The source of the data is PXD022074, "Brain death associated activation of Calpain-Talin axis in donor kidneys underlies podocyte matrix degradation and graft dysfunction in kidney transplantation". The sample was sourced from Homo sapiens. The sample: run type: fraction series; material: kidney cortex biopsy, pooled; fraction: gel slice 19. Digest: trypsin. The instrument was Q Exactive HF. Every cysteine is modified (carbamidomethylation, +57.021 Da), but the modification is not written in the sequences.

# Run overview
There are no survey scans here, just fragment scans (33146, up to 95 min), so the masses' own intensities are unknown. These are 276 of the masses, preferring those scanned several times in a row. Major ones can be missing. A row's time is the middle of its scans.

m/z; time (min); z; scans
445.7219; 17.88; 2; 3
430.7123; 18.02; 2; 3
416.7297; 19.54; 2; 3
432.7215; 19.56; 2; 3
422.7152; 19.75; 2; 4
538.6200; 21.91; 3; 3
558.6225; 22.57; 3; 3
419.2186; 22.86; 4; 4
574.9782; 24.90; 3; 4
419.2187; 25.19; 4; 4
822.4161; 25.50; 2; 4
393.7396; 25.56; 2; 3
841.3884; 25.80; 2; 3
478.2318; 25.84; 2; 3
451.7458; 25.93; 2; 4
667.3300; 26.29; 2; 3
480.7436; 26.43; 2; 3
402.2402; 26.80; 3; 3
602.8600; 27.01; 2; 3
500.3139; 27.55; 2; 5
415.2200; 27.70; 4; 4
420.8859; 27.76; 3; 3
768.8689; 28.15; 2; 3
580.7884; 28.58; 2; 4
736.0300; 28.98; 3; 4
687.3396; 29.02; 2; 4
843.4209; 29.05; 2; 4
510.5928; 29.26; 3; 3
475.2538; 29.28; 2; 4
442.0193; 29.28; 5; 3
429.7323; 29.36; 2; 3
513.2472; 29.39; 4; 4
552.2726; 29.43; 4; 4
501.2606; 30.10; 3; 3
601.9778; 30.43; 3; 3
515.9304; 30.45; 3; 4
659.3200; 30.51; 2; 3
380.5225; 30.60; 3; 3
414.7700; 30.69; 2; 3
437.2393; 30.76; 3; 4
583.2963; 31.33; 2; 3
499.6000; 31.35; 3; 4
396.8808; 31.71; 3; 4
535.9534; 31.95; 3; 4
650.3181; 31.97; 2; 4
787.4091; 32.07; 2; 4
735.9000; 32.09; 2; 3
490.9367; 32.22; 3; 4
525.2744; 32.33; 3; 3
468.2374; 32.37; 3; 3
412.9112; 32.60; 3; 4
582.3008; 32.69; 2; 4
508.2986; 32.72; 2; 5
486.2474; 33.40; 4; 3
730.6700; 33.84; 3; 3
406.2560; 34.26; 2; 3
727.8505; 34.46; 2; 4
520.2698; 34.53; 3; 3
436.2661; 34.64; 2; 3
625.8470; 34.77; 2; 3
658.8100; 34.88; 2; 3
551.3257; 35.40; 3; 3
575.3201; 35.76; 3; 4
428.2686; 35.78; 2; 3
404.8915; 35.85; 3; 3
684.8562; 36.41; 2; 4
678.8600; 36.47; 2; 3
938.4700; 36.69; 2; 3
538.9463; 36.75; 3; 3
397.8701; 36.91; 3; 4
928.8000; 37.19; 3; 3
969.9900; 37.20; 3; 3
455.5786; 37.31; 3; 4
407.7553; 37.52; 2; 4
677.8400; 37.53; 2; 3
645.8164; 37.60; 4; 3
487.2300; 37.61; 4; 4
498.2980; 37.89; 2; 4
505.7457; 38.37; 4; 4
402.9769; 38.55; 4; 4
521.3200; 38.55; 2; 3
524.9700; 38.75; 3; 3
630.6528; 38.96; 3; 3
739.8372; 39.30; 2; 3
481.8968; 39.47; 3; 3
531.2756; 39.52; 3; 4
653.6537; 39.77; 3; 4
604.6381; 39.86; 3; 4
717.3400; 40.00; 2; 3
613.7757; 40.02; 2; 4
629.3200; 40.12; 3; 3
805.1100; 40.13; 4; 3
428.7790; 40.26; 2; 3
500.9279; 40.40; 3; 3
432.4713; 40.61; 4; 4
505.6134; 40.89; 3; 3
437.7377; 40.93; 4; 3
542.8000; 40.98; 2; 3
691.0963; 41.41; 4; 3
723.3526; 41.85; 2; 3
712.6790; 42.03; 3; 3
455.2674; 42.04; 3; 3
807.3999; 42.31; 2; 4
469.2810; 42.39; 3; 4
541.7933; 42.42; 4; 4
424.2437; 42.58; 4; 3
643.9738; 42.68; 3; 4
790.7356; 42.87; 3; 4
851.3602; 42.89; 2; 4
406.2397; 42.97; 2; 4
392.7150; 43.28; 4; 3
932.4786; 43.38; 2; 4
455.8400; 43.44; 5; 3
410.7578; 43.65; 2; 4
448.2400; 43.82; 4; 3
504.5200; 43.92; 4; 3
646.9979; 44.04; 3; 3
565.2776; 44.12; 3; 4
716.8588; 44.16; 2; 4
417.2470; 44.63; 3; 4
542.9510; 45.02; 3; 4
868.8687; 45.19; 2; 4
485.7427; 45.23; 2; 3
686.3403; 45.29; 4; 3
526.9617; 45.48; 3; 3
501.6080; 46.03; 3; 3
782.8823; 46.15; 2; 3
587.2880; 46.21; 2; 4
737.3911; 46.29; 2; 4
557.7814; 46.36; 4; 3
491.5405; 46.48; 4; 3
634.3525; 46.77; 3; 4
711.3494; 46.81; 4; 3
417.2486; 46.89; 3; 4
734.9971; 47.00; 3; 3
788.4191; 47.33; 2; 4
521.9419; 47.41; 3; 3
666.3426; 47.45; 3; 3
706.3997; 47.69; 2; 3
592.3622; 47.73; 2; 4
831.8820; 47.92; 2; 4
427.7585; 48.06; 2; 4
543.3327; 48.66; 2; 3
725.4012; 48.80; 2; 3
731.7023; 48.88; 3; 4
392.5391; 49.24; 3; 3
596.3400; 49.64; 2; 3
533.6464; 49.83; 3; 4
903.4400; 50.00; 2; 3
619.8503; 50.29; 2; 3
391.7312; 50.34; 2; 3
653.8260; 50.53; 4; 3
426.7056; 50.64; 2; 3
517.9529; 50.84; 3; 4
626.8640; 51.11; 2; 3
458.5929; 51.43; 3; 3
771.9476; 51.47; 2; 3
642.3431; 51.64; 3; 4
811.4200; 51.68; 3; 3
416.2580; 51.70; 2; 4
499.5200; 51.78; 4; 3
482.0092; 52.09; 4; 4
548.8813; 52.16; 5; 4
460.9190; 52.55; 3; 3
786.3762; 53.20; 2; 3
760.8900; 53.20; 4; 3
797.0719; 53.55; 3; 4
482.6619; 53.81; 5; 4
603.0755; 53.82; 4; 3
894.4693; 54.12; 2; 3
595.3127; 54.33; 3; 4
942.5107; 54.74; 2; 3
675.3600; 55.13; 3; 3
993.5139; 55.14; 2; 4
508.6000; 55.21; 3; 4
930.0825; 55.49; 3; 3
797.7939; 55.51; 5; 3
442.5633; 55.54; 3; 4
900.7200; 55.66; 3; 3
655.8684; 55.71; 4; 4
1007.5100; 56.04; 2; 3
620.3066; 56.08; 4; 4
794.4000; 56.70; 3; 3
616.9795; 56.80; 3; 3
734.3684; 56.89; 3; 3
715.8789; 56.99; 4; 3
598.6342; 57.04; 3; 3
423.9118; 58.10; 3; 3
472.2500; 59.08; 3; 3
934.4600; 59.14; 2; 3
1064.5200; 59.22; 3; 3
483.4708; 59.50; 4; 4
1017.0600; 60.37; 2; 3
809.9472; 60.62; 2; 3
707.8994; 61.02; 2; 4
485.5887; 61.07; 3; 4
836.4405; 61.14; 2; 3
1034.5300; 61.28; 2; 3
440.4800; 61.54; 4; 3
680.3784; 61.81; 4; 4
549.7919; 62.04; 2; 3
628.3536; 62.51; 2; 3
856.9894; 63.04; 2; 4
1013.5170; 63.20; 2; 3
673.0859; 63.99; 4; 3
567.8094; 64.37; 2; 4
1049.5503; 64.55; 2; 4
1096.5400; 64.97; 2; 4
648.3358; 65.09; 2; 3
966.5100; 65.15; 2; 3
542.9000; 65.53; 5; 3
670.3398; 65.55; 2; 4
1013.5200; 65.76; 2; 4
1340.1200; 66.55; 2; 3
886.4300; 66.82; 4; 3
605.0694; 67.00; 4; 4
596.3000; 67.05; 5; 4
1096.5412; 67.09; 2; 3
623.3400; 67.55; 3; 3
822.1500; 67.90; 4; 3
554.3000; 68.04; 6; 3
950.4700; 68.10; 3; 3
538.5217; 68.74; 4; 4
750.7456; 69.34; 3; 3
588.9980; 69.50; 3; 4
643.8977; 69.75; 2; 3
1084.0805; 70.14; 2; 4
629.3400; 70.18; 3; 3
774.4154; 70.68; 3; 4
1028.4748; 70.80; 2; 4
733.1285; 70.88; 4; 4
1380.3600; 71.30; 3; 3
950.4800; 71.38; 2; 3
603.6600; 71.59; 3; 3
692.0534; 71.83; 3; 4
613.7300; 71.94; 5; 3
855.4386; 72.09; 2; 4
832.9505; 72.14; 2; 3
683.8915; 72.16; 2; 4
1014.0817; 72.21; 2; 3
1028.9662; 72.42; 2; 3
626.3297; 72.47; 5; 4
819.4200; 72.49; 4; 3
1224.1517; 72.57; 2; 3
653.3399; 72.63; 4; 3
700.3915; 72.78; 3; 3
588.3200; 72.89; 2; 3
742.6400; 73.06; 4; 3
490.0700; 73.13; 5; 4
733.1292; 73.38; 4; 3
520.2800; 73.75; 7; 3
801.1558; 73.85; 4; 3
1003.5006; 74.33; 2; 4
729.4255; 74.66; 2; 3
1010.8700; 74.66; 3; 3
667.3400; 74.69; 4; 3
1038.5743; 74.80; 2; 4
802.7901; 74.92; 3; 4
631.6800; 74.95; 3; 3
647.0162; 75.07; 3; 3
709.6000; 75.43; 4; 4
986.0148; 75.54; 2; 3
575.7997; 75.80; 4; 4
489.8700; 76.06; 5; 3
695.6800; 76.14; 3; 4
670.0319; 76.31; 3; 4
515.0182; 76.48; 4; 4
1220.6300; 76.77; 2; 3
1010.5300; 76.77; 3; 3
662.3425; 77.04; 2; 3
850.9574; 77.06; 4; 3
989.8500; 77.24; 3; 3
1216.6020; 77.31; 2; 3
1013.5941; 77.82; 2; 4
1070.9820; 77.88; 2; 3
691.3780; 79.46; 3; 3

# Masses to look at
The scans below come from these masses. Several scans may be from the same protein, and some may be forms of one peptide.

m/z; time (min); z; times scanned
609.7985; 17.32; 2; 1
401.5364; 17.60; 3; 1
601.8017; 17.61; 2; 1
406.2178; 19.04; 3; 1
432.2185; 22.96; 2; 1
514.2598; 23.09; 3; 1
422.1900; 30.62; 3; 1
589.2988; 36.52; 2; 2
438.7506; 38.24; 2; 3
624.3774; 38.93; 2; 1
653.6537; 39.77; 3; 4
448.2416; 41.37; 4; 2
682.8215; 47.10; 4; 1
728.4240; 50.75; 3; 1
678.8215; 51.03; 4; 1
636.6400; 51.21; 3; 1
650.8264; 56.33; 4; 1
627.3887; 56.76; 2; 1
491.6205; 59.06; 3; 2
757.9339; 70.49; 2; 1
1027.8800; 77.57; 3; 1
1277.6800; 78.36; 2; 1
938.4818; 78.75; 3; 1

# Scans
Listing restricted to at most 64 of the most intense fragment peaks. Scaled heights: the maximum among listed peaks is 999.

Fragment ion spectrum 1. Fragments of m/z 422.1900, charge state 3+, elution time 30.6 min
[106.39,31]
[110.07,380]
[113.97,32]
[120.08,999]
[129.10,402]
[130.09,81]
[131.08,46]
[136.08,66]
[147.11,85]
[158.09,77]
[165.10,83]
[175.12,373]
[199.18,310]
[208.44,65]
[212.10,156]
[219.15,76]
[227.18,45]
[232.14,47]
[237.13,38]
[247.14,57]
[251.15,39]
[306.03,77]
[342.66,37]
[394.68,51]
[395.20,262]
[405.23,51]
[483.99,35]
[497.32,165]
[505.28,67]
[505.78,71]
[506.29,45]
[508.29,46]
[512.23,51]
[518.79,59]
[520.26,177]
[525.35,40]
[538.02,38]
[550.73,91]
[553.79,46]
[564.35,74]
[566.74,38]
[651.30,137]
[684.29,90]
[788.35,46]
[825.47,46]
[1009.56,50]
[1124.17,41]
Peaks accounted for:
175.12  y1 +R
405.23  y3 +MV
520.26  y4 +D
651.30  y5 +M
788.35  y6 +H
394.68  y6²⁺
158.09  y1-NH3
550.73  y9-NH3²⁺
110.07  imm H
120.08  imm F
Top hit: FQSNHMDMVR
Probability: 99%
Other possibilities: none close

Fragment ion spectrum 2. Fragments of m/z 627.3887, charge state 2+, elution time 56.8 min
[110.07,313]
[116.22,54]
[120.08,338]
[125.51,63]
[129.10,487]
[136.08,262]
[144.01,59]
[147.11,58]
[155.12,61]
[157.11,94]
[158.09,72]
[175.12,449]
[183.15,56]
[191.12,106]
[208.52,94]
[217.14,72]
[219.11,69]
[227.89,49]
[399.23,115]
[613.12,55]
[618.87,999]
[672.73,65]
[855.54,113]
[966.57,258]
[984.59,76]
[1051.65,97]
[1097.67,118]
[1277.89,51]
Peaks accounted for:
175.12  y1 +R
855.54  y9
984.59  y10 +E
1097.67  y11 +L
399.23  b3 +RLE
966.57  b10
157.11  y1-H2O
158.09  y1-NH3
618.87  parent-NH3²⁺
Top hit: RLEGILGGLGLR
Probability: 90%
Other possibilities: none close

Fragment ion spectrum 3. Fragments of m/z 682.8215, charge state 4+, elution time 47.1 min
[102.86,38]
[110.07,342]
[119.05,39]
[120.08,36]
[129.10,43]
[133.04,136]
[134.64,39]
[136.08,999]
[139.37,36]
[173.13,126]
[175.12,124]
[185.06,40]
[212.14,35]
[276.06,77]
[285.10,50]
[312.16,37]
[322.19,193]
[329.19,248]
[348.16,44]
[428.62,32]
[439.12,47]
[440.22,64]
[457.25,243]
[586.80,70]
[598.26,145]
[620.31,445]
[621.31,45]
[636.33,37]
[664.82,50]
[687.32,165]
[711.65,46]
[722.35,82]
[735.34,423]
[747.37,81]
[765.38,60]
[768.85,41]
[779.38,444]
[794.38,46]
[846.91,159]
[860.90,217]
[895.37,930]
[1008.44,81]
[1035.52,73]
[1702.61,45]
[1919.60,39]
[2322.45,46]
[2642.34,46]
Peaks accounted for:
175.12  y1 +R
329.19  y3 +GP
457.25  y4 +Q
620.31  y5 +Y
735.34  y6 +D
895.37  y7 +C
1008.44  y8 +L
322.19  b3 +LAH
598.26  b5 +M[+15.9949]E
348.16  b6²⁺ +P
794.38  b7 +V
1035.52  b10 +VAA
586.80  b11²⁺ +H
636.33  b12²⁺ +V
722.35  b14²⁺ +GD
779.38  b15²⁺ +N
860.90  b16²⁺ +Y
312.16  y3-NH3
440.22  y4-NH3
276.06  internal CD
285.10  internal HM[+15.9949]
439.12  internal CDY
110.07  imm H
133.04  imm C(cam)
136.08  imm Y
Top hit: LAHM[+15.9949]EPVVAAHVGDNYLCDYQGPR
Probability: 99%
Other possibilities: none close

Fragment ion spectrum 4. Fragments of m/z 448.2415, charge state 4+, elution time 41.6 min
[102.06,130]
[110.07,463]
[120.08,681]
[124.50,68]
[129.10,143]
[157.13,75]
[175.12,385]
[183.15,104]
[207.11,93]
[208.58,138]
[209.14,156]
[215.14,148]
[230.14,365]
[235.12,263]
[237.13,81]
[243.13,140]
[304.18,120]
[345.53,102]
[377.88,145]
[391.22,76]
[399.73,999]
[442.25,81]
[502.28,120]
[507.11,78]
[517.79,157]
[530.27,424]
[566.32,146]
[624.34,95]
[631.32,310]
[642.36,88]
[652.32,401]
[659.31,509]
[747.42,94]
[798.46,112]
Peaks accounted for:
175.12  y1 +R
230.14  y3²⁺ +QR
798.46  y6 +PLE
399.73  y6²⁺
517.79  y8²⁺ +HV
345.53  y8³⁺
566.32  y9²⁺ +P
377.88  y9³⁺
304.18  b2 +RF
530.27  b4 +PE
659.31  b5 +E
442.25  y3-NH3
391.22  y6-NH3²⁺
631.32  a5
209.14  internal HV-CO
215.14  internal LE-CO
235.12  internal PH
237.13  internal HV
243.13  internal LE
624.34  internal PLEQR
102.06  imm E
110.07  imm H
120.08  imm F
Top hit: RFPEEPHVPLEQRR
Probability: 99%
Other possibilities: none close

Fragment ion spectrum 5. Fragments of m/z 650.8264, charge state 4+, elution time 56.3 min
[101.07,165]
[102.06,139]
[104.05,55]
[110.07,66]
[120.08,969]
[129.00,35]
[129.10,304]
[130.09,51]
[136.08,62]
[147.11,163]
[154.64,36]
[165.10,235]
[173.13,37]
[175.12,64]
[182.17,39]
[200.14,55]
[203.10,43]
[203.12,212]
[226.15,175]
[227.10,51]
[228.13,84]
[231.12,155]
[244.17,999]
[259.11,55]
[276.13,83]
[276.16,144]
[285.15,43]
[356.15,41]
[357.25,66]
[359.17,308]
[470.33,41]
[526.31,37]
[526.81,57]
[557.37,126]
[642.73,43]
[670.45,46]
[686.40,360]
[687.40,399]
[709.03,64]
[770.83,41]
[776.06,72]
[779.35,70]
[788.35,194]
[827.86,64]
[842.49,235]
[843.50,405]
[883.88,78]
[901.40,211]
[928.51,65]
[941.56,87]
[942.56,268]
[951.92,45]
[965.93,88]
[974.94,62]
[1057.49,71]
Peaks accounted for:
147.11  y1 +K
244.17  y2 +P
357.25  y3 +L
470.33  y4 +L
557.37  y5 +S
670.45  y6 +I
928.51  y16²⁺
276.13  b2 +FQ
788.35  b13²⁺
901.40  b15²⁺ +PE
965.93  b16²⁺ +E
129.10  y1-H2O
130.09  y1-NH3
226.15  y2-H2O
259.11  b2-NH3
779.35  b13-H2O²⁺
1057.49  b18-NH3²⁺
203.12  internal MV-CO
227.10  internal PE
231.12  internal MV
356.15  internal PEE
101.07  imm Q
102.06  imm E
104.05  imm M
110.07  imm H
120.08  imm F
Top hit: FQSNHMDMVRIESPEEISLLPK
Probability: 90%
Other possibilities: none close

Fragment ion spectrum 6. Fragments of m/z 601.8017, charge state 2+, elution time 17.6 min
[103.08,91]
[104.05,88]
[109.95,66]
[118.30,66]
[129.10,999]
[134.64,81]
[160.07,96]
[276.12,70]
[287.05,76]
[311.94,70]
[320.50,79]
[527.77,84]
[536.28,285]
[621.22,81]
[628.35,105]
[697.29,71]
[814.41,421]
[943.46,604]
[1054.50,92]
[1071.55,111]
Peaks accounted for:
628.35  y5
814.41  y7 +GE
943.46  y8 +E
1071.55  y9 +K
536.28  y9²⁺
527.77  y9-NH3²⁺
104.05  imm M
Top hit: MKEGENNKPR
Probability: 90%
Other possibilities: none close

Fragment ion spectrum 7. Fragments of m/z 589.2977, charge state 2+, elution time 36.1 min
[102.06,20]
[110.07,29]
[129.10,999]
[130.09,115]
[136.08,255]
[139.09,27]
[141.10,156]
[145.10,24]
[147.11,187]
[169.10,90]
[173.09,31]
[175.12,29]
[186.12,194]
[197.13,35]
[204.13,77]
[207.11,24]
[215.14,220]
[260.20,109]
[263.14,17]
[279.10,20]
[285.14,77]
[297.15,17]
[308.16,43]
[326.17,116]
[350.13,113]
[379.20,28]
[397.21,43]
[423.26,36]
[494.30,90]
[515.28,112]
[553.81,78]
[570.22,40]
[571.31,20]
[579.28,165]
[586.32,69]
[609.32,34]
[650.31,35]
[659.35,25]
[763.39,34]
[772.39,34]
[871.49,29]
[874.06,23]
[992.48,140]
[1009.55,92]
Peaks accounted for:
147.11  y1 +K
260.20  y2 +L
423.26  y3 +Y
494.30  y4 +A
609.32  y5 +D
772.39  y6 +Y
992.48  y8 +GY
186.12  b2 +GK
285.14  b5²⁺ +GYY
129.10  y1-H2O
130.09  y1-NH3
169.10  b2-NH3
350.13  internal YDA
136.08  imm Y
Top hit: GKGYYDAYLK
Probability: 99%
Other possibilities: none close

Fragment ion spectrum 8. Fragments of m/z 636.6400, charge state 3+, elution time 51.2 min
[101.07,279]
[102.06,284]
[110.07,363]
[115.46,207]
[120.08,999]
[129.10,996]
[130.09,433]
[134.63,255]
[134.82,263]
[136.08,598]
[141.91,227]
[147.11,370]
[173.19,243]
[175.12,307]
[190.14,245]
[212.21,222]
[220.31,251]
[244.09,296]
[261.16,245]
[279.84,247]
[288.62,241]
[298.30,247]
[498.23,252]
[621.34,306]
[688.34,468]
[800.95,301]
Peaks accounted for: no ion series assigned
Top hit: not identified

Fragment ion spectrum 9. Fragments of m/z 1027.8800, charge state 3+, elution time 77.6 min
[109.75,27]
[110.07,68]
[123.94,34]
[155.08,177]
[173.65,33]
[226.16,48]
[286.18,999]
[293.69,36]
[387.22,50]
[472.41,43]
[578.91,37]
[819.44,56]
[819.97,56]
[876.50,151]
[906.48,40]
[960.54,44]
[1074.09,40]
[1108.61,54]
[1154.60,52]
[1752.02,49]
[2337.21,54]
Peaks accounted for:
286.18  y3 +PGL
387.22  y4 +T
906.48  b8
819.44  b15²⁺
1074.09  b20²⁺
155.08  internal PG
226.16  internal PK
110.07  imm H
Top hit: DSVPKEHILPSLAHLLPALDCLEGSTPGL at M+2
Probability: 60%
Other possibilities: none close

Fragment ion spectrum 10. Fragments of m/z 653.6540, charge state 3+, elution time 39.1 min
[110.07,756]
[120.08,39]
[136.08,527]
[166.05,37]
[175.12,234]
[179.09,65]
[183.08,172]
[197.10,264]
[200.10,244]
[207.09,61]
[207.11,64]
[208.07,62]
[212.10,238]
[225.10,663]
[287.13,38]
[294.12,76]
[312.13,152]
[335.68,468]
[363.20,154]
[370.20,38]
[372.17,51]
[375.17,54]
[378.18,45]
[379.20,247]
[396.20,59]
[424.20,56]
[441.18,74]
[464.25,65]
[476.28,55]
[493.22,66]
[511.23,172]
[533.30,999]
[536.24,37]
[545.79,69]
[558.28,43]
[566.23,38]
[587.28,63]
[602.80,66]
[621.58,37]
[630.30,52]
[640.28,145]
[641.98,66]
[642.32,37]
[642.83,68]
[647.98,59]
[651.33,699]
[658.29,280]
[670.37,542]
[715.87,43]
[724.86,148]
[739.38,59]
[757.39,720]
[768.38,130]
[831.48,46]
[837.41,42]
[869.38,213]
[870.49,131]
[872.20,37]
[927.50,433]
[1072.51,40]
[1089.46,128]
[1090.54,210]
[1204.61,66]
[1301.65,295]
Peaks accounted for:
175.12  y1 +R
363.20  y3 +TS
476.28  y4 +L
533.30  y5 +G
670.37  y6 +H
335.68  y6²⁺
757.39  y7 +S
379.20  y7²⁺
870.49  y8 +L
927.50  y9 +G
464.25  y9²⁺
545.79  y10²⁺ +Y
1204.61  y11 +N
602.80  y11²⁺
1301.65  y12 +P
651.33  y12²⁺
724.86  y13²⁺ +F
768.38  y14²⁺ +S
558.28  y15³⁺ +H
200.10  b2 +AQ
287.13  b3 +S
424.20  b4 +H
511.23  b5 +S
658.29  b6 +F
378.18  b7²⁺ +P
869.38  b8 +N
1089.46  b10 +YG
739.38  y7-H2O
370.20  y7-H2O²⁺
642.32  y12-H2O²⁺
642.83  y12-NH3²⁺
715.87  y13-H2O²⁺
183.08  b2-NH3
493.22  b5-H2O
640.28  b6-H2O
536.24  b10-H2O²⁺
396.20  a4
630.30  a6
647.98  parent-NH3³⁺
197.10  internal SH-CO
207.09  internal SH-H2O
212.10  internal PN
225.10  internal SH
294.12  internal SHS-H2O
312.13  internal SHS
372.17  internal HSF
375.17  internal PNY
110.07  imm H
120.08  imm F
136.08  imm Y
Top hit: AQSHSFPNYGLSHGLTSR
Probability: 99%
Other possibilities: none close

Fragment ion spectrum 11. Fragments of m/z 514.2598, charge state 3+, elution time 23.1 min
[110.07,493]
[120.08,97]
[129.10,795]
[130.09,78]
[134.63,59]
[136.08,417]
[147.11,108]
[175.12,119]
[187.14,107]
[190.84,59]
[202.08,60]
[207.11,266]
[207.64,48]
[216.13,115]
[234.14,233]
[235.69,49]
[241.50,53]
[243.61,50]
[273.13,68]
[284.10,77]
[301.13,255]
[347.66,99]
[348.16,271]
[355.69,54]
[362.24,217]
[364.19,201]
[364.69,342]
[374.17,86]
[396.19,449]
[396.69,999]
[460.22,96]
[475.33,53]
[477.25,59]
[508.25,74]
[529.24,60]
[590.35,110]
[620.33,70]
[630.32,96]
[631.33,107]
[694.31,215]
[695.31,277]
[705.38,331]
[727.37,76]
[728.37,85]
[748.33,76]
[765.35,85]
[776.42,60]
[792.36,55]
Peaks accounted for:
147.11  y1 +K
234.14  y2 +S
362.24  y3 +K
475.33  y4 +I
590.35  y5 +D
705.38  y6 +D
776.42  y7 +A
216.13  b2 +KS
477.25  b4 +NF
765.35  b7 +SNS
129.10  y1-H2O
130.09  y1-NH3
460.22  b4-NH3
748.33  b7-NH3
374.17  b7-H2O²⁺
508.25  parent-H2O³⁺
120.08  imm F
Top hit: KSNFSNSADDIKSK
Probability: 99%
Other possibilities: none close

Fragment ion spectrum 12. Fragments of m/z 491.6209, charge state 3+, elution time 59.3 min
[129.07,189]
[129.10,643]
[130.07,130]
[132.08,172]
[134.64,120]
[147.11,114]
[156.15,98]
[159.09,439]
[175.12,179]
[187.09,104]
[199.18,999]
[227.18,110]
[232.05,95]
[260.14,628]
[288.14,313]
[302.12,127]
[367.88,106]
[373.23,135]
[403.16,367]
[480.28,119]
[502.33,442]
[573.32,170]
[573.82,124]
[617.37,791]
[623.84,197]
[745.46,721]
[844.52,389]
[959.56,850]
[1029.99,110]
Peaks accounted for:
175.12  y1 +R
502.33  y4 +TLL
617.37  y5 +D
745.46  y6 +K
373.23  y6²⁺
844.52  y7 +V
959.56  y8 +D
480.28  y8²⁺
573.32  y9²⁺ +W
623.84  y10²⁺ +T
227.18  b2 +LL
199.18  a2
302.12  internal WD
403.16  internal TWD
159.09  imm W
Top hit: LLTWDVKDTLLR
Probability: 99%
Other possibilities: none close

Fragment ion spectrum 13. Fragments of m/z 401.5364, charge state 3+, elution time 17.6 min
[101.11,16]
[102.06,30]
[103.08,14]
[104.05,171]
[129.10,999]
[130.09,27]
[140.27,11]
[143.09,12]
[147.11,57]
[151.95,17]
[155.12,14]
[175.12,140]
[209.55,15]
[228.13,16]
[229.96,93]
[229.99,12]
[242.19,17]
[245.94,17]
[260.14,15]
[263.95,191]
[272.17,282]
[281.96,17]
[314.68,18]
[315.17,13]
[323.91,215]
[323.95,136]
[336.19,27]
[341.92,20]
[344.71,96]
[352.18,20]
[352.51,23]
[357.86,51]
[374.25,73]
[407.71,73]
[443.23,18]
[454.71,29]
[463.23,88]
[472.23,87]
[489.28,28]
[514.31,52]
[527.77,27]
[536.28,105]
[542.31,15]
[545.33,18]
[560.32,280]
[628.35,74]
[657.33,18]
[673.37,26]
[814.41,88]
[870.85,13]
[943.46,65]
The same neutral mass as scan 6, in a different charge state and at about the same time. Shared peaks include that scan's y5, y7, y8 and y9²⁺.
Peaks accounted for:
175.12  y1 +R
272.17  y2 +P
514.31  y4 +NK
628.35  y5 +N
314.68  y5²⁺
814.41  y7 +GE
407.71  y7²⁺
943.46  y8 +E
472.23  y8²⁺
536.28  y9²⁺ +K
357.86  y9³⁺
260.14  b2 +MK
463.23  y8-H2O²⁺
527.77  y9-NH3²⁺
315.17  internal KEG
101.11  imm K
102.06  imm E
104.05  imm M
Top hit: MKEGENNKPR
Probability: 99%
Other possibilities: none close

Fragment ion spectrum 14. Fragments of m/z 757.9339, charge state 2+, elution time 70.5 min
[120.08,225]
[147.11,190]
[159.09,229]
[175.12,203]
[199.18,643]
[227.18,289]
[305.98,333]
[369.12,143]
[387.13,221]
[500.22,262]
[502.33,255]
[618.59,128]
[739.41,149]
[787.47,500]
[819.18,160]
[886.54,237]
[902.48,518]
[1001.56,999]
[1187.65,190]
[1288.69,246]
Relative to scan 12, the neutral mass is about 42.01 Da heavier. The peaks in common include that scan's b2, y1 and y4. Moved by the same mass: scan 12's y6 to 787.47, y7 to 886.54, y8 to 1001.56.
Peaks accounted for:
175.12  y1 +R
502.33  y4 +TLL
787.47  y6 +K[+42.0106]D
886.54  y7 +V
1001.56  y8 +D
1187.65  y9 +W
1288.69  y10 +T
227.18  b2 +LL
199.18  a2
159.09  imm W
Top hit: LLTWDVK[+42.0106]DTLLR
Probability: 90%
Other possibilities: none close

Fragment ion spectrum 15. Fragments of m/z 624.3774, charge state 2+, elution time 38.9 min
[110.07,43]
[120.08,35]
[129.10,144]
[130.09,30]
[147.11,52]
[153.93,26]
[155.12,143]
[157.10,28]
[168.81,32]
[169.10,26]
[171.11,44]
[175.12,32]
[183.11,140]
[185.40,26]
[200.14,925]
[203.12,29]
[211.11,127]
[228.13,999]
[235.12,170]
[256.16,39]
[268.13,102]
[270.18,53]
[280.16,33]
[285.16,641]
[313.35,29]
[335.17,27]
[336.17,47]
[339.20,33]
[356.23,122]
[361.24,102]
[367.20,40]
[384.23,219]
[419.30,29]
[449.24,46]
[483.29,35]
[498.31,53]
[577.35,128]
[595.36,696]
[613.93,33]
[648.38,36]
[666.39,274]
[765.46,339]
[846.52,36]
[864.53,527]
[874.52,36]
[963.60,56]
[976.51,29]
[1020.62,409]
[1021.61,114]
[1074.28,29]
Peaks accounted for:
147.11  y1 +K
361.24  y3 +TL
498.31  y4 +H
595.36  y5 +P
666.39  y6 +A
765.46  y7 +V
864.53  y8 +V
963.60  y9 +V
1020.62  y10 +G
228.13  b2 +NL
285.16  b3 +G
384.23  b4 +V
483.29  b5 +V
129.10  y1-H2O
130.09  y1-NH3
577.35  y5-H2O
648.38  y6-H2O
846.52  y8-H2O
211.11  b2-NH3
268.13  b3-NH3
367.20  b4-NH3
200.14  a2
356.23  a4
157.10  internal GV
169.10  internal AP
171.11  internal LG
235.12  internal PH
256.16  internal GVV
270.18  internal LGV
336.17  internal PHT
110.07  imm H
Top hit: NLGVVVAPHTLK
Probability: 99%
Other possibilities: none close

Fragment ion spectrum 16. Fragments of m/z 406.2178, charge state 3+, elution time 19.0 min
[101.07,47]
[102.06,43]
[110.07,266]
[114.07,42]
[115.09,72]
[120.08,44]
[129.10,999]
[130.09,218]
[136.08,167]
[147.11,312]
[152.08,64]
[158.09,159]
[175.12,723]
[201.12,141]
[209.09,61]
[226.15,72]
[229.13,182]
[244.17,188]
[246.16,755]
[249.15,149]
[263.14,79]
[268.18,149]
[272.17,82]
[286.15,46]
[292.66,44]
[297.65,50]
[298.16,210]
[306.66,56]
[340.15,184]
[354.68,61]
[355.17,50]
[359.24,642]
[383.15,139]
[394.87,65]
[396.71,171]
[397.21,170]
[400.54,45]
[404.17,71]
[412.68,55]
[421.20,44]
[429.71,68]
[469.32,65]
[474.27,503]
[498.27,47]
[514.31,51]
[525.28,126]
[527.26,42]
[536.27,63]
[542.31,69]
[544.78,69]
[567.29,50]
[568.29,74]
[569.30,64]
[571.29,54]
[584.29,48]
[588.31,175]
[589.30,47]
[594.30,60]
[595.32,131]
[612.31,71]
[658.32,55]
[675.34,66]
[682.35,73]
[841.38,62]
Peaks accounted for:
175.12  y1 +R
246.16  y2 +A
359.24  y3 +I
474.27  y4 +D
588.31  y5 +N
675.34  y6 +S
544.78  y9²⁺ +REQ
542.31  b4
429.71  b7²⁺ +SND
158.09  y1-NH3
229.13  y2-NH3
571.29  y5-NH3
658.32  y6-NH3
536.27  y9-NH3²⁺
268.18  b2-NH3
525.28  b4-NH3
263.14  b4-NH3²⁺
612.31  b5-NH3
306.66  b5-NH3²⁺
841.38  b7-NH3
421.20  b7-NH3²⁺
514.31  a4
400.54  parent-NH3³⁺
286.15  internal RE
101.07  imm Q
102.06  imm E
Top hit: KREQSNDIAR
Probability: 99%
Other possibilities: none close

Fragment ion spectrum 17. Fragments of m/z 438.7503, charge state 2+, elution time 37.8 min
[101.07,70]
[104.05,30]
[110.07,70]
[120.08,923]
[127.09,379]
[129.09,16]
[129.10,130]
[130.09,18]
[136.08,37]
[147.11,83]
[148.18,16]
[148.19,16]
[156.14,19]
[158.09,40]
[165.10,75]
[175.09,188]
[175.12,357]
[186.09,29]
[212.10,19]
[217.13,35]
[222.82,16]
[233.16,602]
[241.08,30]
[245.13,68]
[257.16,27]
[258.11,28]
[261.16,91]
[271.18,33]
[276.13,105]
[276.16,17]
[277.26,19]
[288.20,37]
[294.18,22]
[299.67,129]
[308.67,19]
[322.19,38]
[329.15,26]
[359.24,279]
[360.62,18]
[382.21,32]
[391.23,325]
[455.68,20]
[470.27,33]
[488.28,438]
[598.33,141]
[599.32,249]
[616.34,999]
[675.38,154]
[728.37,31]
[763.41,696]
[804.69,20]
Peaks accounted for:
175.12  y1 +R
288.20  y2 +L
359.24  y3 +A
488.28  y4 +E
616.34  y5 +Q
308.67  y5²⁺
763.41  y6 +F
382.21  y6²⁺
261.16  b2 +IF
158.09  y1-NH3
271.18  y2-NH3
470.27  y4-H2O
598.33  y5-H2O
599.32  y5-NH3
299.67  y5-H2O²⁺
233.16  a2
258.11  internal QE
276.13  internal FQ
329.15  internal QEA
101.07  imm Q
120.08  imm F
Top hit: IFQEALR
Probability: 99%
Other possibilities: none close

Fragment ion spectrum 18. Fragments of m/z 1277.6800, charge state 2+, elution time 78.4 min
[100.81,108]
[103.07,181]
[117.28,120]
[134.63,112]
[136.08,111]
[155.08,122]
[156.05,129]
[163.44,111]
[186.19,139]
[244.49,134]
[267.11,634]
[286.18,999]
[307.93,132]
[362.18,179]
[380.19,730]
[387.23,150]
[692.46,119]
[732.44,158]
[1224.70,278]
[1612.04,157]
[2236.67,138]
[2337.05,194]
Peaks accounted for:
286.18  y3 +PGL
387.23  y4 +T
267.11  b2 +EH
380.19  b3 +I
362.18  b3-H2O
155.08  internal PG
Top hit: EHILPSLAHLLPALDCLEGSTPGL at M+1
Probability: 60%
Other possibilities: none close

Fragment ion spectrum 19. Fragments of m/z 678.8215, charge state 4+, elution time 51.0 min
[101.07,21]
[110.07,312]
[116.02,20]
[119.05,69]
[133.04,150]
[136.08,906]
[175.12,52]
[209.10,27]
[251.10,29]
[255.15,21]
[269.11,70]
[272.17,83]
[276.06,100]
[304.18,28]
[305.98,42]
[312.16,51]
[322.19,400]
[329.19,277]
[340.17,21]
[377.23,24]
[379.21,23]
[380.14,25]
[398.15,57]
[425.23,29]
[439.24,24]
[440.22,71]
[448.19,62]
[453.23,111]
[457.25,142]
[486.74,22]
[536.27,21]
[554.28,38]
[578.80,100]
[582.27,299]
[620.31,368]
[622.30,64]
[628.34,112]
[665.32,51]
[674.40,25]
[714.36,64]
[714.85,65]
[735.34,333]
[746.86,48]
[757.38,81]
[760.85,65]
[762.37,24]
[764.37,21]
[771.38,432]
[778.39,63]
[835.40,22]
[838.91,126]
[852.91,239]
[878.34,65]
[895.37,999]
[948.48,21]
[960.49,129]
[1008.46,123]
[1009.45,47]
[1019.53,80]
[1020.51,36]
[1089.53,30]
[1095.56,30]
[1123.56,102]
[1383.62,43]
Compared with scan 3, the neutral mass is about 16.00 Da lighter. The peaks in common include scan 3's b3, y1, y3, y4, y5, y6, y7 and y8. Shifted by that mass, divided by the ion's charge: scan 3's b5 to 582.27, b6²⁺ to 340.17, b7 to 778.39, b10 to 1019.53, b11²⁺ to 578.80.
Peaks accounted for:
175.12  y1 +R
272.17  y2 +P
329.19  y3 +G
457.25  y4 +Q
620.31  y5 +Y
735.34  y6 +D
895.37  y7 +C
448.19  y7²⁺
1008.46  y8 +L
322.19  b3 +LAH
453.23  b4 +M
582.27  b5 +E
340.17  b6²⁺ +P
778.39  b7 +V
1019.53  b10 +VAA
578.80  b11²⁺ +H
628.34  b12²⁺ +V
714.36  b14²⁺ +GD
771.38  b15²⁺ +N
852.91  b16²⁺ +Y
255.15  y2-NH3
312.16  y3-NH3
439.24  y4-H2O
440.22  y4-NH3
878.34  y7-NH3
304.18  b3-H2O
762.37  b15-H2O²⁺
425.23  a4
209.10  internal AH
269.11  internal HM
276.06  internal CD
379.21  internal VAAH
380.14  internal HME-H2O
398.15  internal HME
101.07  imm Q
110.07  imm H
133.04  imm C(cam)
136.08  imm Y
Top hit: LAHMEPVVAAHVGDNYLCDYQGPR
Probability: 99%
Other possibilities: none close

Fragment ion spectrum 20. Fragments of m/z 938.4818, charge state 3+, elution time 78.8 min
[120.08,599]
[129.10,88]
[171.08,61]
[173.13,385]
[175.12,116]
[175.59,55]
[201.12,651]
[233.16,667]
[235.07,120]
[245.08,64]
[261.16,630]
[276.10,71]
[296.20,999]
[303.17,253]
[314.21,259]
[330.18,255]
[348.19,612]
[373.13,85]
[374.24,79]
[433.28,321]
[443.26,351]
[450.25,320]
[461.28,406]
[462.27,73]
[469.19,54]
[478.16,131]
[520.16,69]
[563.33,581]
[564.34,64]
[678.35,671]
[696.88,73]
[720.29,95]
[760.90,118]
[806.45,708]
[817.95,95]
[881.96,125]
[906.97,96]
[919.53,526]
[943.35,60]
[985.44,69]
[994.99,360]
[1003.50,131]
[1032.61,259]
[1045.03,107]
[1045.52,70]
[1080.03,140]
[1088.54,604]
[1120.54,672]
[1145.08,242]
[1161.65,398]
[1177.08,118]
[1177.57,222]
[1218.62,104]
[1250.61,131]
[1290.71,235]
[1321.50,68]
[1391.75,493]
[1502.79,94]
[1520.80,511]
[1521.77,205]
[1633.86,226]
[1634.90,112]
Peaks accounted for:
175.12  y1 +R
303.17  y2 +Q
450.25  y3 +F
563.33  y4 +I
678.35  y5 +D
806.45  y6 +K
919.53  y7 +I
1032.61  y8 +I
1161.65  y9 +E
1290.71  y10 +E
1391.75  y11 +T
1520.80  y12 +E
760.90  y12²⁺
1633.86  y13 +I
881.96  y14²⁺ +E
1003.50  y16²⁺ +QD
1120.54  y18²⁺ +SM[+15.9949]
1177.08  y19²⁺ +L
1250.61  y20²⁺ +F
201.12  b2 +IS
314.21  b3 +I
461.28  b4 +F
1502.79  y12-H2O
994.99  y16-NH3²⁺
1088.54  y18-CH4SO²⁺
1145.08  y19-CH4SO²⁺
296.20  b3-H2O
443.26  b4-H2O
173.13  a2
433.28  a4
233.16  internal IF-CO
235.07  internal SM[+15.9949]
245.08  internal DE
261.16  internal IF
276.10  internal M[+15.9949]Q
330.18  internal SIF-H2O
348.19  internal SIF
373.13  internal QDE
374.24  internal IFL
478.16  internal SM[+15.9949]QD
120.08  imm F
1177.57  y19²⁺ iso1
Top hit: ISIFLSM[+15.9949]QDEIETEEIIKDIFQR
Probability: 99%
Other possibilities: none close

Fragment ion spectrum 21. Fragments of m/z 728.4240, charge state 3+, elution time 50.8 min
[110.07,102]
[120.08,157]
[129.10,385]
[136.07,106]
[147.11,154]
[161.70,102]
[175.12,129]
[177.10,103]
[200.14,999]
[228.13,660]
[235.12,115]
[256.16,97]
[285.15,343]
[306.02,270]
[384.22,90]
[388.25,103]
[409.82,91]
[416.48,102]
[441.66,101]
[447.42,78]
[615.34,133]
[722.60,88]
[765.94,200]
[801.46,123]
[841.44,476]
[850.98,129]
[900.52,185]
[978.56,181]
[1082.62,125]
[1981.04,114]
Relative to scan 15, this peptide measures about 935.51 Da heavier. Recurring here: scan 15's b2, b3 and b4. Shifted by that mass: scan 15's y1 to 1082.62 (y9 here).
Peaks accounted for:
175.12  y1 +R
615.34  y5
841.44  y7 +PE
1082.62  y9 +KL
765.94  y13²⁺
801.46  y14²⁺ +A
850.98  y15²⁺ +V
900.52  y16²⁺ +V
978.56  y18²⁺ +GV
228.13  b2 +NL
285.15  b3 +G
384.22  b4 +V
200.14  a2
235.12  internal PH
110.07  imm H
Top hit: NLGVVVAPHTLKLPEEPITR
Probability: 99%
Other possibilities: none close

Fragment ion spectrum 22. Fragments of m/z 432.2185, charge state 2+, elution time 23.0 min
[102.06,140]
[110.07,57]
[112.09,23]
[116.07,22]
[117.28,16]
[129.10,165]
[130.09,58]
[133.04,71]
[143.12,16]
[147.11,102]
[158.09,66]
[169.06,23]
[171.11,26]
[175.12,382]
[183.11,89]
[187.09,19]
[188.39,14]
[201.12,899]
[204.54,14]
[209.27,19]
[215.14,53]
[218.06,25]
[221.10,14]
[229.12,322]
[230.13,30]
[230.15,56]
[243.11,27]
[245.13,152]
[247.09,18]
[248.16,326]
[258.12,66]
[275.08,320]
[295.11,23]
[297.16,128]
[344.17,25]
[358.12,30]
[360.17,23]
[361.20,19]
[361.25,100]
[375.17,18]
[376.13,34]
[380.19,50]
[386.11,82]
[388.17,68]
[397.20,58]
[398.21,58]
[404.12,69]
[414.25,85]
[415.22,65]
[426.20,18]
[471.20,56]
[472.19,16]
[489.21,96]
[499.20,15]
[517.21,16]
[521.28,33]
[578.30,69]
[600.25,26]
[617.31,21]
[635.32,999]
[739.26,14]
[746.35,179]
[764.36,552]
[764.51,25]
Peaks accounted for:
147.11  y1 +K
248.16  y2 +T
361.25  y3 +I
521.28  y4 +C
578.30  y5 +G
635.32  y6 +G
764.36  y7 +E
229.12  b2 +VE
129.10  y1-H2O
130.09  y1-NH3
230.15  y2-H2O
617.31  y6-H2O
746.35  y7-H2O
201.12  a2
215.14  internal IT
218.06  internal GC
275.08  internal GGC
375.17  internal CIT
388.17  internal GGCI
404.12  internal EGGC
102.06  imm E
133.04  imm C(cam)
Top hit: VEGGCITK
Probability: 99%
Other possibilities: none close

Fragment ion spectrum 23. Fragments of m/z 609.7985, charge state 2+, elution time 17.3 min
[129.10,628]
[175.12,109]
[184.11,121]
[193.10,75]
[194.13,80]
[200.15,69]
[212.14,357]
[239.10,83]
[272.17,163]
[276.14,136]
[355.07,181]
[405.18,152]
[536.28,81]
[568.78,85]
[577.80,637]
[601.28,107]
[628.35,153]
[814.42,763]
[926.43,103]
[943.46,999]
Against scan 6, this peptide measures about 15.99 Da heavier. The peaks in common include scan 6's y5, y7, y8 and y9²⁺.
Peaks accounted for:
175.12  y1 +R
272.17  y2 +P
628.35  y5 +NNK
814.42  y7 +GE
943.46  y8 +E
536.28  y9²⁺ +K
276.14  b2 +M[+15.9949]K
405.18  b3 +E
926.43  y8-NH3
212.14  b2-CH4SO
577.80  parent-CH4SO²⁺
601.28  parent-NH3²⁺
Top hit: M[+15.9949]KEGENNKPR
Probability: 99%
Other possibilities: none close

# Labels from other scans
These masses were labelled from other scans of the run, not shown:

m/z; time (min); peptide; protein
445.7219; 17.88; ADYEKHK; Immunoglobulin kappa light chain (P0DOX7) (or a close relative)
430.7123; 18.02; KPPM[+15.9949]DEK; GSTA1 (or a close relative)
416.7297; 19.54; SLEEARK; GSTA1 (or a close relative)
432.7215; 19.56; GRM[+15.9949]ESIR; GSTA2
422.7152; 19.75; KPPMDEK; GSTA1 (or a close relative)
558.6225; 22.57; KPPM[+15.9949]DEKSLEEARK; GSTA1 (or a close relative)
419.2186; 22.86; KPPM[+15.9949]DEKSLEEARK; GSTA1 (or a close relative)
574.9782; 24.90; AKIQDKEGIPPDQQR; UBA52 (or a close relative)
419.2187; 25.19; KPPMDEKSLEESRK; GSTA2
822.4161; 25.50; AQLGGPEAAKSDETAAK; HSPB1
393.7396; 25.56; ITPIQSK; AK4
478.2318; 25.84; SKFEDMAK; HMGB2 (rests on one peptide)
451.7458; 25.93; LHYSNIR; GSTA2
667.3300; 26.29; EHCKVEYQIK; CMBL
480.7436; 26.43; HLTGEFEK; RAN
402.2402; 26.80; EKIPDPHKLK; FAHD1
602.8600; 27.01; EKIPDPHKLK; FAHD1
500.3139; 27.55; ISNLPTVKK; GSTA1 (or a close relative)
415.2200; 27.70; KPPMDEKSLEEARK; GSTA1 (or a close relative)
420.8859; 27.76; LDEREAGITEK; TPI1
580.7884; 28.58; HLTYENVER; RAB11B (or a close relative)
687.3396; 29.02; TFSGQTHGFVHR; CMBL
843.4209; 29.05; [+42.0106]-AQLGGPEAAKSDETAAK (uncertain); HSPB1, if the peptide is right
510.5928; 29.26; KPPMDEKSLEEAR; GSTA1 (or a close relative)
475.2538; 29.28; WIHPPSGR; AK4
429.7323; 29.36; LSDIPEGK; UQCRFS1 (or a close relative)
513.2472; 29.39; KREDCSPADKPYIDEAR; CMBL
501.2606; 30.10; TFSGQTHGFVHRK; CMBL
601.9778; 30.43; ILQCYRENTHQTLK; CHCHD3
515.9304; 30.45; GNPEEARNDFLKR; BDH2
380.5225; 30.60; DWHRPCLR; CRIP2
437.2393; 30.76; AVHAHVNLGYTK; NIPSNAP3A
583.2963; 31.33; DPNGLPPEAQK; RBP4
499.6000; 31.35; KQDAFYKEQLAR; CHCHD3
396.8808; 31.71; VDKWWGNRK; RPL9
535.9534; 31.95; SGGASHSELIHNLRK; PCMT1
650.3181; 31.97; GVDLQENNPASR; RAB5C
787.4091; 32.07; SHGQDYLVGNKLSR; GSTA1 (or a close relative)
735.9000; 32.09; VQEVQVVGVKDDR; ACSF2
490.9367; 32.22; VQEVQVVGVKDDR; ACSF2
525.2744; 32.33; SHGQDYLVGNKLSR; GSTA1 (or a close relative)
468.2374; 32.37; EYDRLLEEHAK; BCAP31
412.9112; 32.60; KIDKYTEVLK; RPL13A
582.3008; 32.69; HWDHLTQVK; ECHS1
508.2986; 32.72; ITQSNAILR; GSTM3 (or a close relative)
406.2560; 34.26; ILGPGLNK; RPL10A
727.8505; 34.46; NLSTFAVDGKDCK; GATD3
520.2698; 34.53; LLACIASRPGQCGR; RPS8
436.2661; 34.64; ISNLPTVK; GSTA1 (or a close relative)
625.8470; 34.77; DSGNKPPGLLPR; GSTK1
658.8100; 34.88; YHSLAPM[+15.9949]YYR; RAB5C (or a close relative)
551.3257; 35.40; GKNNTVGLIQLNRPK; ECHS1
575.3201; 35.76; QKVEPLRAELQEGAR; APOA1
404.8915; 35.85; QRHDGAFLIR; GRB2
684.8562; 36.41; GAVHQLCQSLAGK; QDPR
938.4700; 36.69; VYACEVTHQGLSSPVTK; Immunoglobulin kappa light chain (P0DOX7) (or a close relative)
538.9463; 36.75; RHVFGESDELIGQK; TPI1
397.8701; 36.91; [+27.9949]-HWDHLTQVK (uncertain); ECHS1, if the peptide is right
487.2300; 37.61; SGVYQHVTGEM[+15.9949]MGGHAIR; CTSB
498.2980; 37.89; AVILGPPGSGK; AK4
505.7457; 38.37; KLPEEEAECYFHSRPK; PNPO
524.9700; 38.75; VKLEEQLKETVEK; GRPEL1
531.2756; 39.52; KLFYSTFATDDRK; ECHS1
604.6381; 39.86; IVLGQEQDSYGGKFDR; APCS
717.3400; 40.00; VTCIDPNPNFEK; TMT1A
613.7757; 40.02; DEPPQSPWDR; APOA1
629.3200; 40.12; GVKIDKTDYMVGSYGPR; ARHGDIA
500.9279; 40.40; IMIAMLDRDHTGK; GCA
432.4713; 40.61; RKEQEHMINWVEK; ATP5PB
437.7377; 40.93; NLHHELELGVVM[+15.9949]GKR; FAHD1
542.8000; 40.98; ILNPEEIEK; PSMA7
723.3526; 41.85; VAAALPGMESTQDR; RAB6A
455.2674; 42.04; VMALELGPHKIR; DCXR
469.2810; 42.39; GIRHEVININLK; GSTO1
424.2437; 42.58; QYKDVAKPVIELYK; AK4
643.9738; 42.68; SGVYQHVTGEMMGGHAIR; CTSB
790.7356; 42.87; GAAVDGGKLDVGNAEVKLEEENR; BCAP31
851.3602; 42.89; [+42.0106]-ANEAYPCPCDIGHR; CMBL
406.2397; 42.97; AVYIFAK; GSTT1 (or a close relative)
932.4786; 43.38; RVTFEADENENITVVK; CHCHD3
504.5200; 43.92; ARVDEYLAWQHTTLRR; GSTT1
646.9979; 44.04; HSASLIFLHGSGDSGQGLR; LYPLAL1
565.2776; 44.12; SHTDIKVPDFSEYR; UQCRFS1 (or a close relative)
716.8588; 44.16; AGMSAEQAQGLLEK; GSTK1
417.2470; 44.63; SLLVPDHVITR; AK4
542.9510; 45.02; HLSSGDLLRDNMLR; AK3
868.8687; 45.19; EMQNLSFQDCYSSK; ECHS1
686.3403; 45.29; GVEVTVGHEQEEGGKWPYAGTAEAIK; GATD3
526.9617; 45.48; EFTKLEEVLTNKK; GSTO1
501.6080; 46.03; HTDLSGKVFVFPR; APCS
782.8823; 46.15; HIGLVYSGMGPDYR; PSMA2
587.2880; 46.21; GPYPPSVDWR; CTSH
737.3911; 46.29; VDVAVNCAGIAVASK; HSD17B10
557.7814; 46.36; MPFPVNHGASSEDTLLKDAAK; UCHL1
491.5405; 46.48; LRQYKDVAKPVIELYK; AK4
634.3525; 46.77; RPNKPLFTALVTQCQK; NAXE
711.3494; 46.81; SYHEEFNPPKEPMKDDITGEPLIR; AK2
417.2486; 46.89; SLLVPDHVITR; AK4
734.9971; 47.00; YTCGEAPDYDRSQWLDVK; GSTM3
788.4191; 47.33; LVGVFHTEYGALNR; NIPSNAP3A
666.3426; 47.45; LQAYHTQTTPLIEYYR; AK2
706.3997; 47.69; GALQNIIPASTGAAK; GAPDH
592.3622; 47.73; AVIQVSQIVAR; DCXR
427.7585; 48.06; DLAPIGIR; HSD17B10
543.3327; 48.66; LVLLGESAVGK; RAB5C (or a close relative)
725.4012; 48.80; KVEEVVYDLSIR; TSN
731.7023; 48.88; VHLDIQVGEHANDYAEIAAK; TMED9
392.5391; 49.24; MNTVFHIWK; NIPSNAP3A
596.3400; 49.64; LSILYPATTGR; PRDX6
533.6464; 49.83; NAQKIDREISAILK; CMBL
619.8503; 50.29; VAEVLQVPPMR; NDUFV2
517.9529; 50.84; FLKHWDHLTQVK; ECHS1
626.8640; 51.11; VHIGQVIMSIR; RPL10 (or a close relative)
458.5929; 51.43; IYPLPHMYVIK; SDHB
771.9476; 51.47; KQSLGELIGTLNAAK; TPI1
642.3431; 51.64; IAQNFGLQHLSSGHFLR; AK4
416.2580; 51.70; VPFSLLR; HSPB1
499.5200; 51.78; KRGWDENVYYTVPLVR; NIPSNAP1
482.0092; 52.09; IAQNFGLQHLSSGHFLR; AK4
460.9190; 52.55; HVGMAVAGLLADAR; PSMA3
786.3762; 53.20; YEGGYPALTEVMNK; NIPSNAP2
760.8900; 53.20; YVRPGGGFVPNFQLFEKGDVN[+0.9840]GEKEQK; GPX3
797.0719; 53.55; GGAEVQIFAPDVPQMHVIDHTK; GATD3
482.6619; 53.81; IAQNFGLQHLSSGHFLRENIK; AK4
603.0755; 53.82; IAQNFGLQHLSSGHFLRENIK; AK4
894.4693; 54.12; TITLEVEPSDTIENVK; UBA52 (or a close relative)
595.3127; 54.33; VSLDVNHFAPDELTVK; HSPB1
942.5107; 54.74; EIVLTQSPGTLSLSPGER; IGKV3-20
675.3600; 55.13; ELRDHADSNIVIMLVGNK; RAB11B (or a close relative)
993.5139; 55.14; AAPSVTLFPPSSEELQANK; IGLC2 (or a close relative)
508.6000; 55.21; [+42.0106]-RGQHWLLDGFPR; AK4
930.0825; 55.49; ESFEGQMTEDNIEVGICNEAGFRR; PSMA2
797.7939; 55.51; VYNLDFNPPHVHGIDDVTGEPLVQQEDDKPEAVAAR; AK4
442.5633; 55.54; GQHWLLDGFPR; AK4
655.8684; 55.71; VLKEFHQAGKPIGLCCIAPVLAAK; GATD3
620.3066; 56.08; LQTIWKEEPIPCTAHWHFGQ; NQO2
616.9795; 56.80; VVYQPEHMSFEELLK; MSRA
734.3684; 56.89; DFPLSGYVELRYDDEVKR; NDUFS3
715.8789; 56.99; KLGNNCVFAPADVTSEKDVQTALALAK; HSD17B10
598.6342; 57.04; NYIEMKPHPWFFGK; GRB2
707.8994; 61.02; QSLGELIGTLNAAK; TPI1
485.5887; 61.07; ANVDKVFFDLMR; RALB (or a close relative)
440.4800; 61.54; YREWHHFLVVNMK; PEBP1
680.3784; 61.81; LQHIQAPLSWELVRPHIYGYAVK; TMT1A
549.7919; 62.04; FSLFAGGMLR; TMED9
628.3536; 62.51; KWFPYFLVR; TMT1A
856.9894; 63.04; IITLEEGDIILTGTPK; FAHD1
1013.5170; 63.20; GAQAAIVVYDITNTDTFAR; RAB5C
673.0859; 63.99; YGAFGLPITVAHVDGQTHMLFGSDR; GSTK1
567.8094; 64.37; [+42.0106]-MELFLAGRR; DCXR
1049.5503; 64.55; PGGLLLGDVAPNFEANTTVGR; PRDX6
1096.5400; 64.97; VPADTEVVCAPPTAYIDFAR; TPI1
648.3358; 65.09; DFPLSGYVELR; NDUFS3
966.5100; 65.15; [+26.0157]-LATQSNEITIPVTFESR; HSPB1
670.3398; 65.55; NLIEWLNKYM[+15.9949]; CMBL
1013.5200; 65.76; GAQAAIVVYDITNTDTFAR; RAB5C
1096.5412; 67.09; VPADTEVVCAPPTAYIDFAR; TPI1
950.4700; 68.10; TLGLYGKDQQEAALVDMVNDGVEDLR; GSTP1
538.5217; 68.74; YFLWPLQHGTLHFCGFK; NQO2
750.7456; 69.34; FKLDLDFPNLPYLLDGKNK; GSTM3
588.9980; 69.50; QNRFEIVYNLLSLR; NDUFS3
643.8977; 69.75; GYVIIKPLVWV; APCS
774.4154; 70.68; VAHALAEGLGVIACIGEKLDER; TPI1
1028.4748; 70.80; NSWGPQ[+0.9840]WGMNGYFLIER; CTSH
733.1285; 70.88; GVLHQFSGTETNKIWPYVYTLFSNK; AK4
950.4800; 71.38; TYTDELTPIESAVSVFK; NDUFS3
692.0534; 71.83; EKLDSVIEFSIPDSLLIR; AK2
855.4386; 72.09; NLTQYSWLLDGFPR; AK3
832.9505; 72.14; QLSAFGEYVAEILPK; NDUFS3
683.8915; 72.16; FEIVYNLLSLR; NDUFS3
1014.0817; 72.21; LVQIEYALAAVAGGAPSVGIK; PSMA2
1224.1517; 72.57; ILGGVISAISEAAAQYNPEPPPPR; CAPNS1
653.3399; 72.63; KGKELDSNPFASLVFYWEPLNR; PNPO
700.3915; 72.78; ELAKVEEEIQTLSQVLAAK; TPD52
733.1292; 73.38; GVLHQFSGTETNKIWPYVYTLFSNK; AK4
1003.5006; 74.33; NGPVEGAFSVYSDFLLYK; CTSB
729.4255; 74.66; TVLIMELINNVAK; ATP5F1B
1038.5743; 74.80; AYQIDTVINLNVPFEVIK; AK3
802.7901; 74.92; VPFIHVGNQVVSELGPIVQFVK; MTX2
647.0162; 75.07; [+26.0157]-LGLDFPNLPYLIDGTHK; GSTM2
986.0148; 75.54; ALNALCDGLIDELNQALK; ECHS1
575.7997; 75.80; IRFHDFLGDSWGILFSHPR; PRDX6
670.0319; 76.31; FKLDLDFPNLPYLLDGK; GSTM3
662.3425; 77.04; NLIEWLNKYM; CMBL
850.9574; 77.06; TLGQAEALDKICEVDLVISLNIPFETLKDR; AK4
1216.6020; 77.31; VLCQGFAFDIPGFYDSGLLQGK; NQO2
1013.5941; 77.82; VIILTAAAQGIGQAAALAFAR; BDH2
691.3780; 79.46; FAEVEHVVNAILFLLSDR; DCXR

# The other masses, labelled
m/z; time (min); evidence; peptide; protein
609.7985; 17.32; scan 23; M[+15.9949]KEGENNKPR; CBX5
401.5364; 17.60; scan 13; MKEGENNKPR; CBX5
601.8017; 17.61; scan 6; MKEGENNKPR; CBX5
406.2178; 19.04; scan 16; KREQSNDIAR; CBX5
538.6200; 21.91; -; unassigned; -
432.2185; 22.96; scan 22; VEGGCITK; CD151 (or a close relative)
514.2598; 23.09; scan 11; KSNFSNSADDIKSK; CBX5
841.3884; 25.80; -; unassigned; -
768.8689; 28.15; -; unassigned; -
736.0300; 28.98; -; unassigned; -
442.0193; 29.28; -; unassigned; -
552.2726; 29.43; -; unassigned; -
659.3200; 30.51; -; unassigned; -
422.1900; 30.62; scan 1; FQSNHMDMVR; MTHFS
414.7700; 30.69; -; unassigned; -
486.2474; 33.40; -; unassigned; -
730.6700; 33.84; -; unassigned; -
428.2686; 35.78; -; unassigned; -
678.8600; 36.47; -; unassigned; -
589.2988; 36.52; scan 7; GKGYYDAYLK; MTHFS
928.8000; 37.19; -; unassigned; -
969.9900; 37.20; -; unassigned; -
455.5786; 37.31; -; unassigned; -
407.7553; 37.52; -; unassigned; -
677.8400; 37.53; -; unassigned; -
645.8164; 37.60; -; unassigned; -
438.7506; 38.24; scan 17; IFQEALR; HDHD3
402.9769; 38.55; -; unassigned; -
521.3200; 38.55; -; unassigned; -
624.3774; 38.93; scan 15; NLGVVVAPHTLK; MRPL9
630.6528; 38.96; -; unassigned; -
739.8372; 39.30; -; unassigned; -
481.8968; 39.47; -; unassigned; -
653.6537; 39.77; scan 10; AQSHSFPNYGLSHGLTSR; HDHD3
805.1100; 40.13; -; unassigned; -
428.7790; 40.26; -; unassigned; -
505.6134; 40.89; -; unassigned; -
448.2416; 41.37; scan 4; RFPEEPHVPLEQRR; NT5C
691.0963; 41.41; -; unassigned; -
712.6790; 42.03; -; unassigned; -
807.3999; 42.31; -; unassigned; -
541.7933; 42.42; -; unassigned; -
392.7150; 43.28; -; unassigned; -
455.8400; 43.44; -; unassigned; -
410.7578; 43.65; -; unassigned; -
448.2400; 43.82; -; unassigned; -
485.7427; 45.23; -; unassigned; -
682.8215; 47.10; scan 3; LAHM[+15.9949]EPVVAAHVGDNYLCDYQGPR; HDHD3
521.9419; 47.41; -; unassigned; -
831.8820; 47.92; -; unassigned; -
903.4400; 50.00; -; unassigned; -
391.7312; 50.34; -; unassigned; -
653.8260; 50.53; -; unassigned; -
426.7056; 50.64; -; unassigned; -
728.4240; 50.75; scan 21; NLGVVVAPHTLKLPEEPITR; MRPL9
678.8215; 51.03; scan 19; LAHMEPVVAAHVGDNYLCDYQGPR; HDHD3
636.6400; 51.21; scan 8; unassigned; -
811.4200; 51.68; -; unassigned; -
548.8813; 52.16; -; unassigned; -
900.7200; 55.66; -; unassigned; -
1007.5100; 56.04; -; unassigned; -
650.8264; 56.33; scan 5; FQSNHMDMVRIESPEEISLLPK; MTHFS
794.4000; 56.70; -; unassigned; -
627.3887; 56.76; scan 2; RLEGILGGLGLR; HDHD3
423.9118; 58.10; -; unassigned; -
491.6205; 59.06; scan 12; LLTWDVKDTLLR; HDHD3
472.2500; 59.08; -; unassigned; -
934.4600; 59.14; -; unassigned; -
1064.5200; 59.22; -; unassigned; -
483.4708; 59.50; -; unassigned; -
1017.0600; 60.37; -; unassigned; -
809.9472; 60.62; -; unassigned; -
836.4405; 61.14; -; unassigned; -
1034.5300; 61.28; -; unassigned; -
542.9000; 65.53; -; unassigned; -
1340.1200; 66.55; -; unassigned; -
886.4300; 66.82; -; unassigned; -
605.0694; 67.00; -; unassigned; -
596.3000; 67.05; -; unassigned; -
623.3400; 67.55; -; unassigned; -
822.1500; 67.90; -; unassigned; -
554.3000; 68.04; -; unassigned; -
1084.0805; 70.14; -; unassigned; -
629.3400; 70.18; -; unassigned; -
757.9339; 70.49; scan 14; LLTWDVK[+42.0106]DTLLR; HDHD3
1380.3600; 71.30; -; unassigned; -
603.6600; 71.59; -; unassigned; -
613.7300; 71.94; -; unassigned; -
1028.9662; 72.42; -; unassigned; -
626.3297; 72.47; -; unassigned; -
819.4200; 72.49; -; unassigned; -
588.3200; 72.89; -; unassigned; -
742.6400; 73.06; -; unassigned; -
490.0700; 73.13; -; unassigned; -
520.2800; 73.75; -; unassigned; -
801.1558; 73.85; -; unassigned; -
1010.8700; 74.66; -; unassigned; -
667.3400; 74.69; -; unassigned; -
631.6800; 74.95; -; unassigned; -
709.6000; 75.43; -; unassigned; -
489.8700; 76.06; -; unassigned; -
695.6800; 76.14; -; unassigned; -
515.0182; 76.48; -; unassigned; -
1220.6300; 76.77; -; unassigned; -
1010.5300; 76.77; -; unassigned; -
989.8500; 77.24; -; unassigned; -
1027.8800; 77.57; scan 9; DSVPKEHILPSLAHLLPALDCLEGSTPGL at M+2 (uncertain); HDHD3, if the peptide is right
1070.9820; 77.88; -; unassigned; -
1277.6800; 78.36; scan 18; EHILPSLAHLLPALDCLEGSTPGL at M+1 (uncertain); HDHD3, if the peptide is right
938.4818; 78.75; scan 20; ISIFLSM[+15.9949]QDEIETEEIIKDIFQR; MTHFS

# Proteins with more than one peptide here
- Scans 1, 5, 7 and 20: 4 peptides of 5-formyltetrahydrofolate cyclo-ligase (MTHFS, P49914). These scans cover residues 52-74, 85-106 and 149-158 of its 203 residues.
- Scans 2, 3, 10, 12, 14, 17 and 19: 5 peptides of Haloacid dehalogenase-like hydrolase domain-containing protein 3 (HDHD3, Q9BSH5). These scans cover residues 9-20, 55-72, 140-151 and 172-202 of its 251 residues. Scans 9 and 18 may belong here too.
- Scans 6, 11, 13, 16 and 23: 3 peptides of Chromobox protein homolog 5 (CBX5, P45973). These scans cover residues 73-82, 91-104 and 106-115 of its 191 residues.
- Scans 15 and 21: 2 peptides of Large ribosomal subunit protein bL9m (MRPL9, Q9BYD2). These scans cover residues 196-215 of its 267 residues.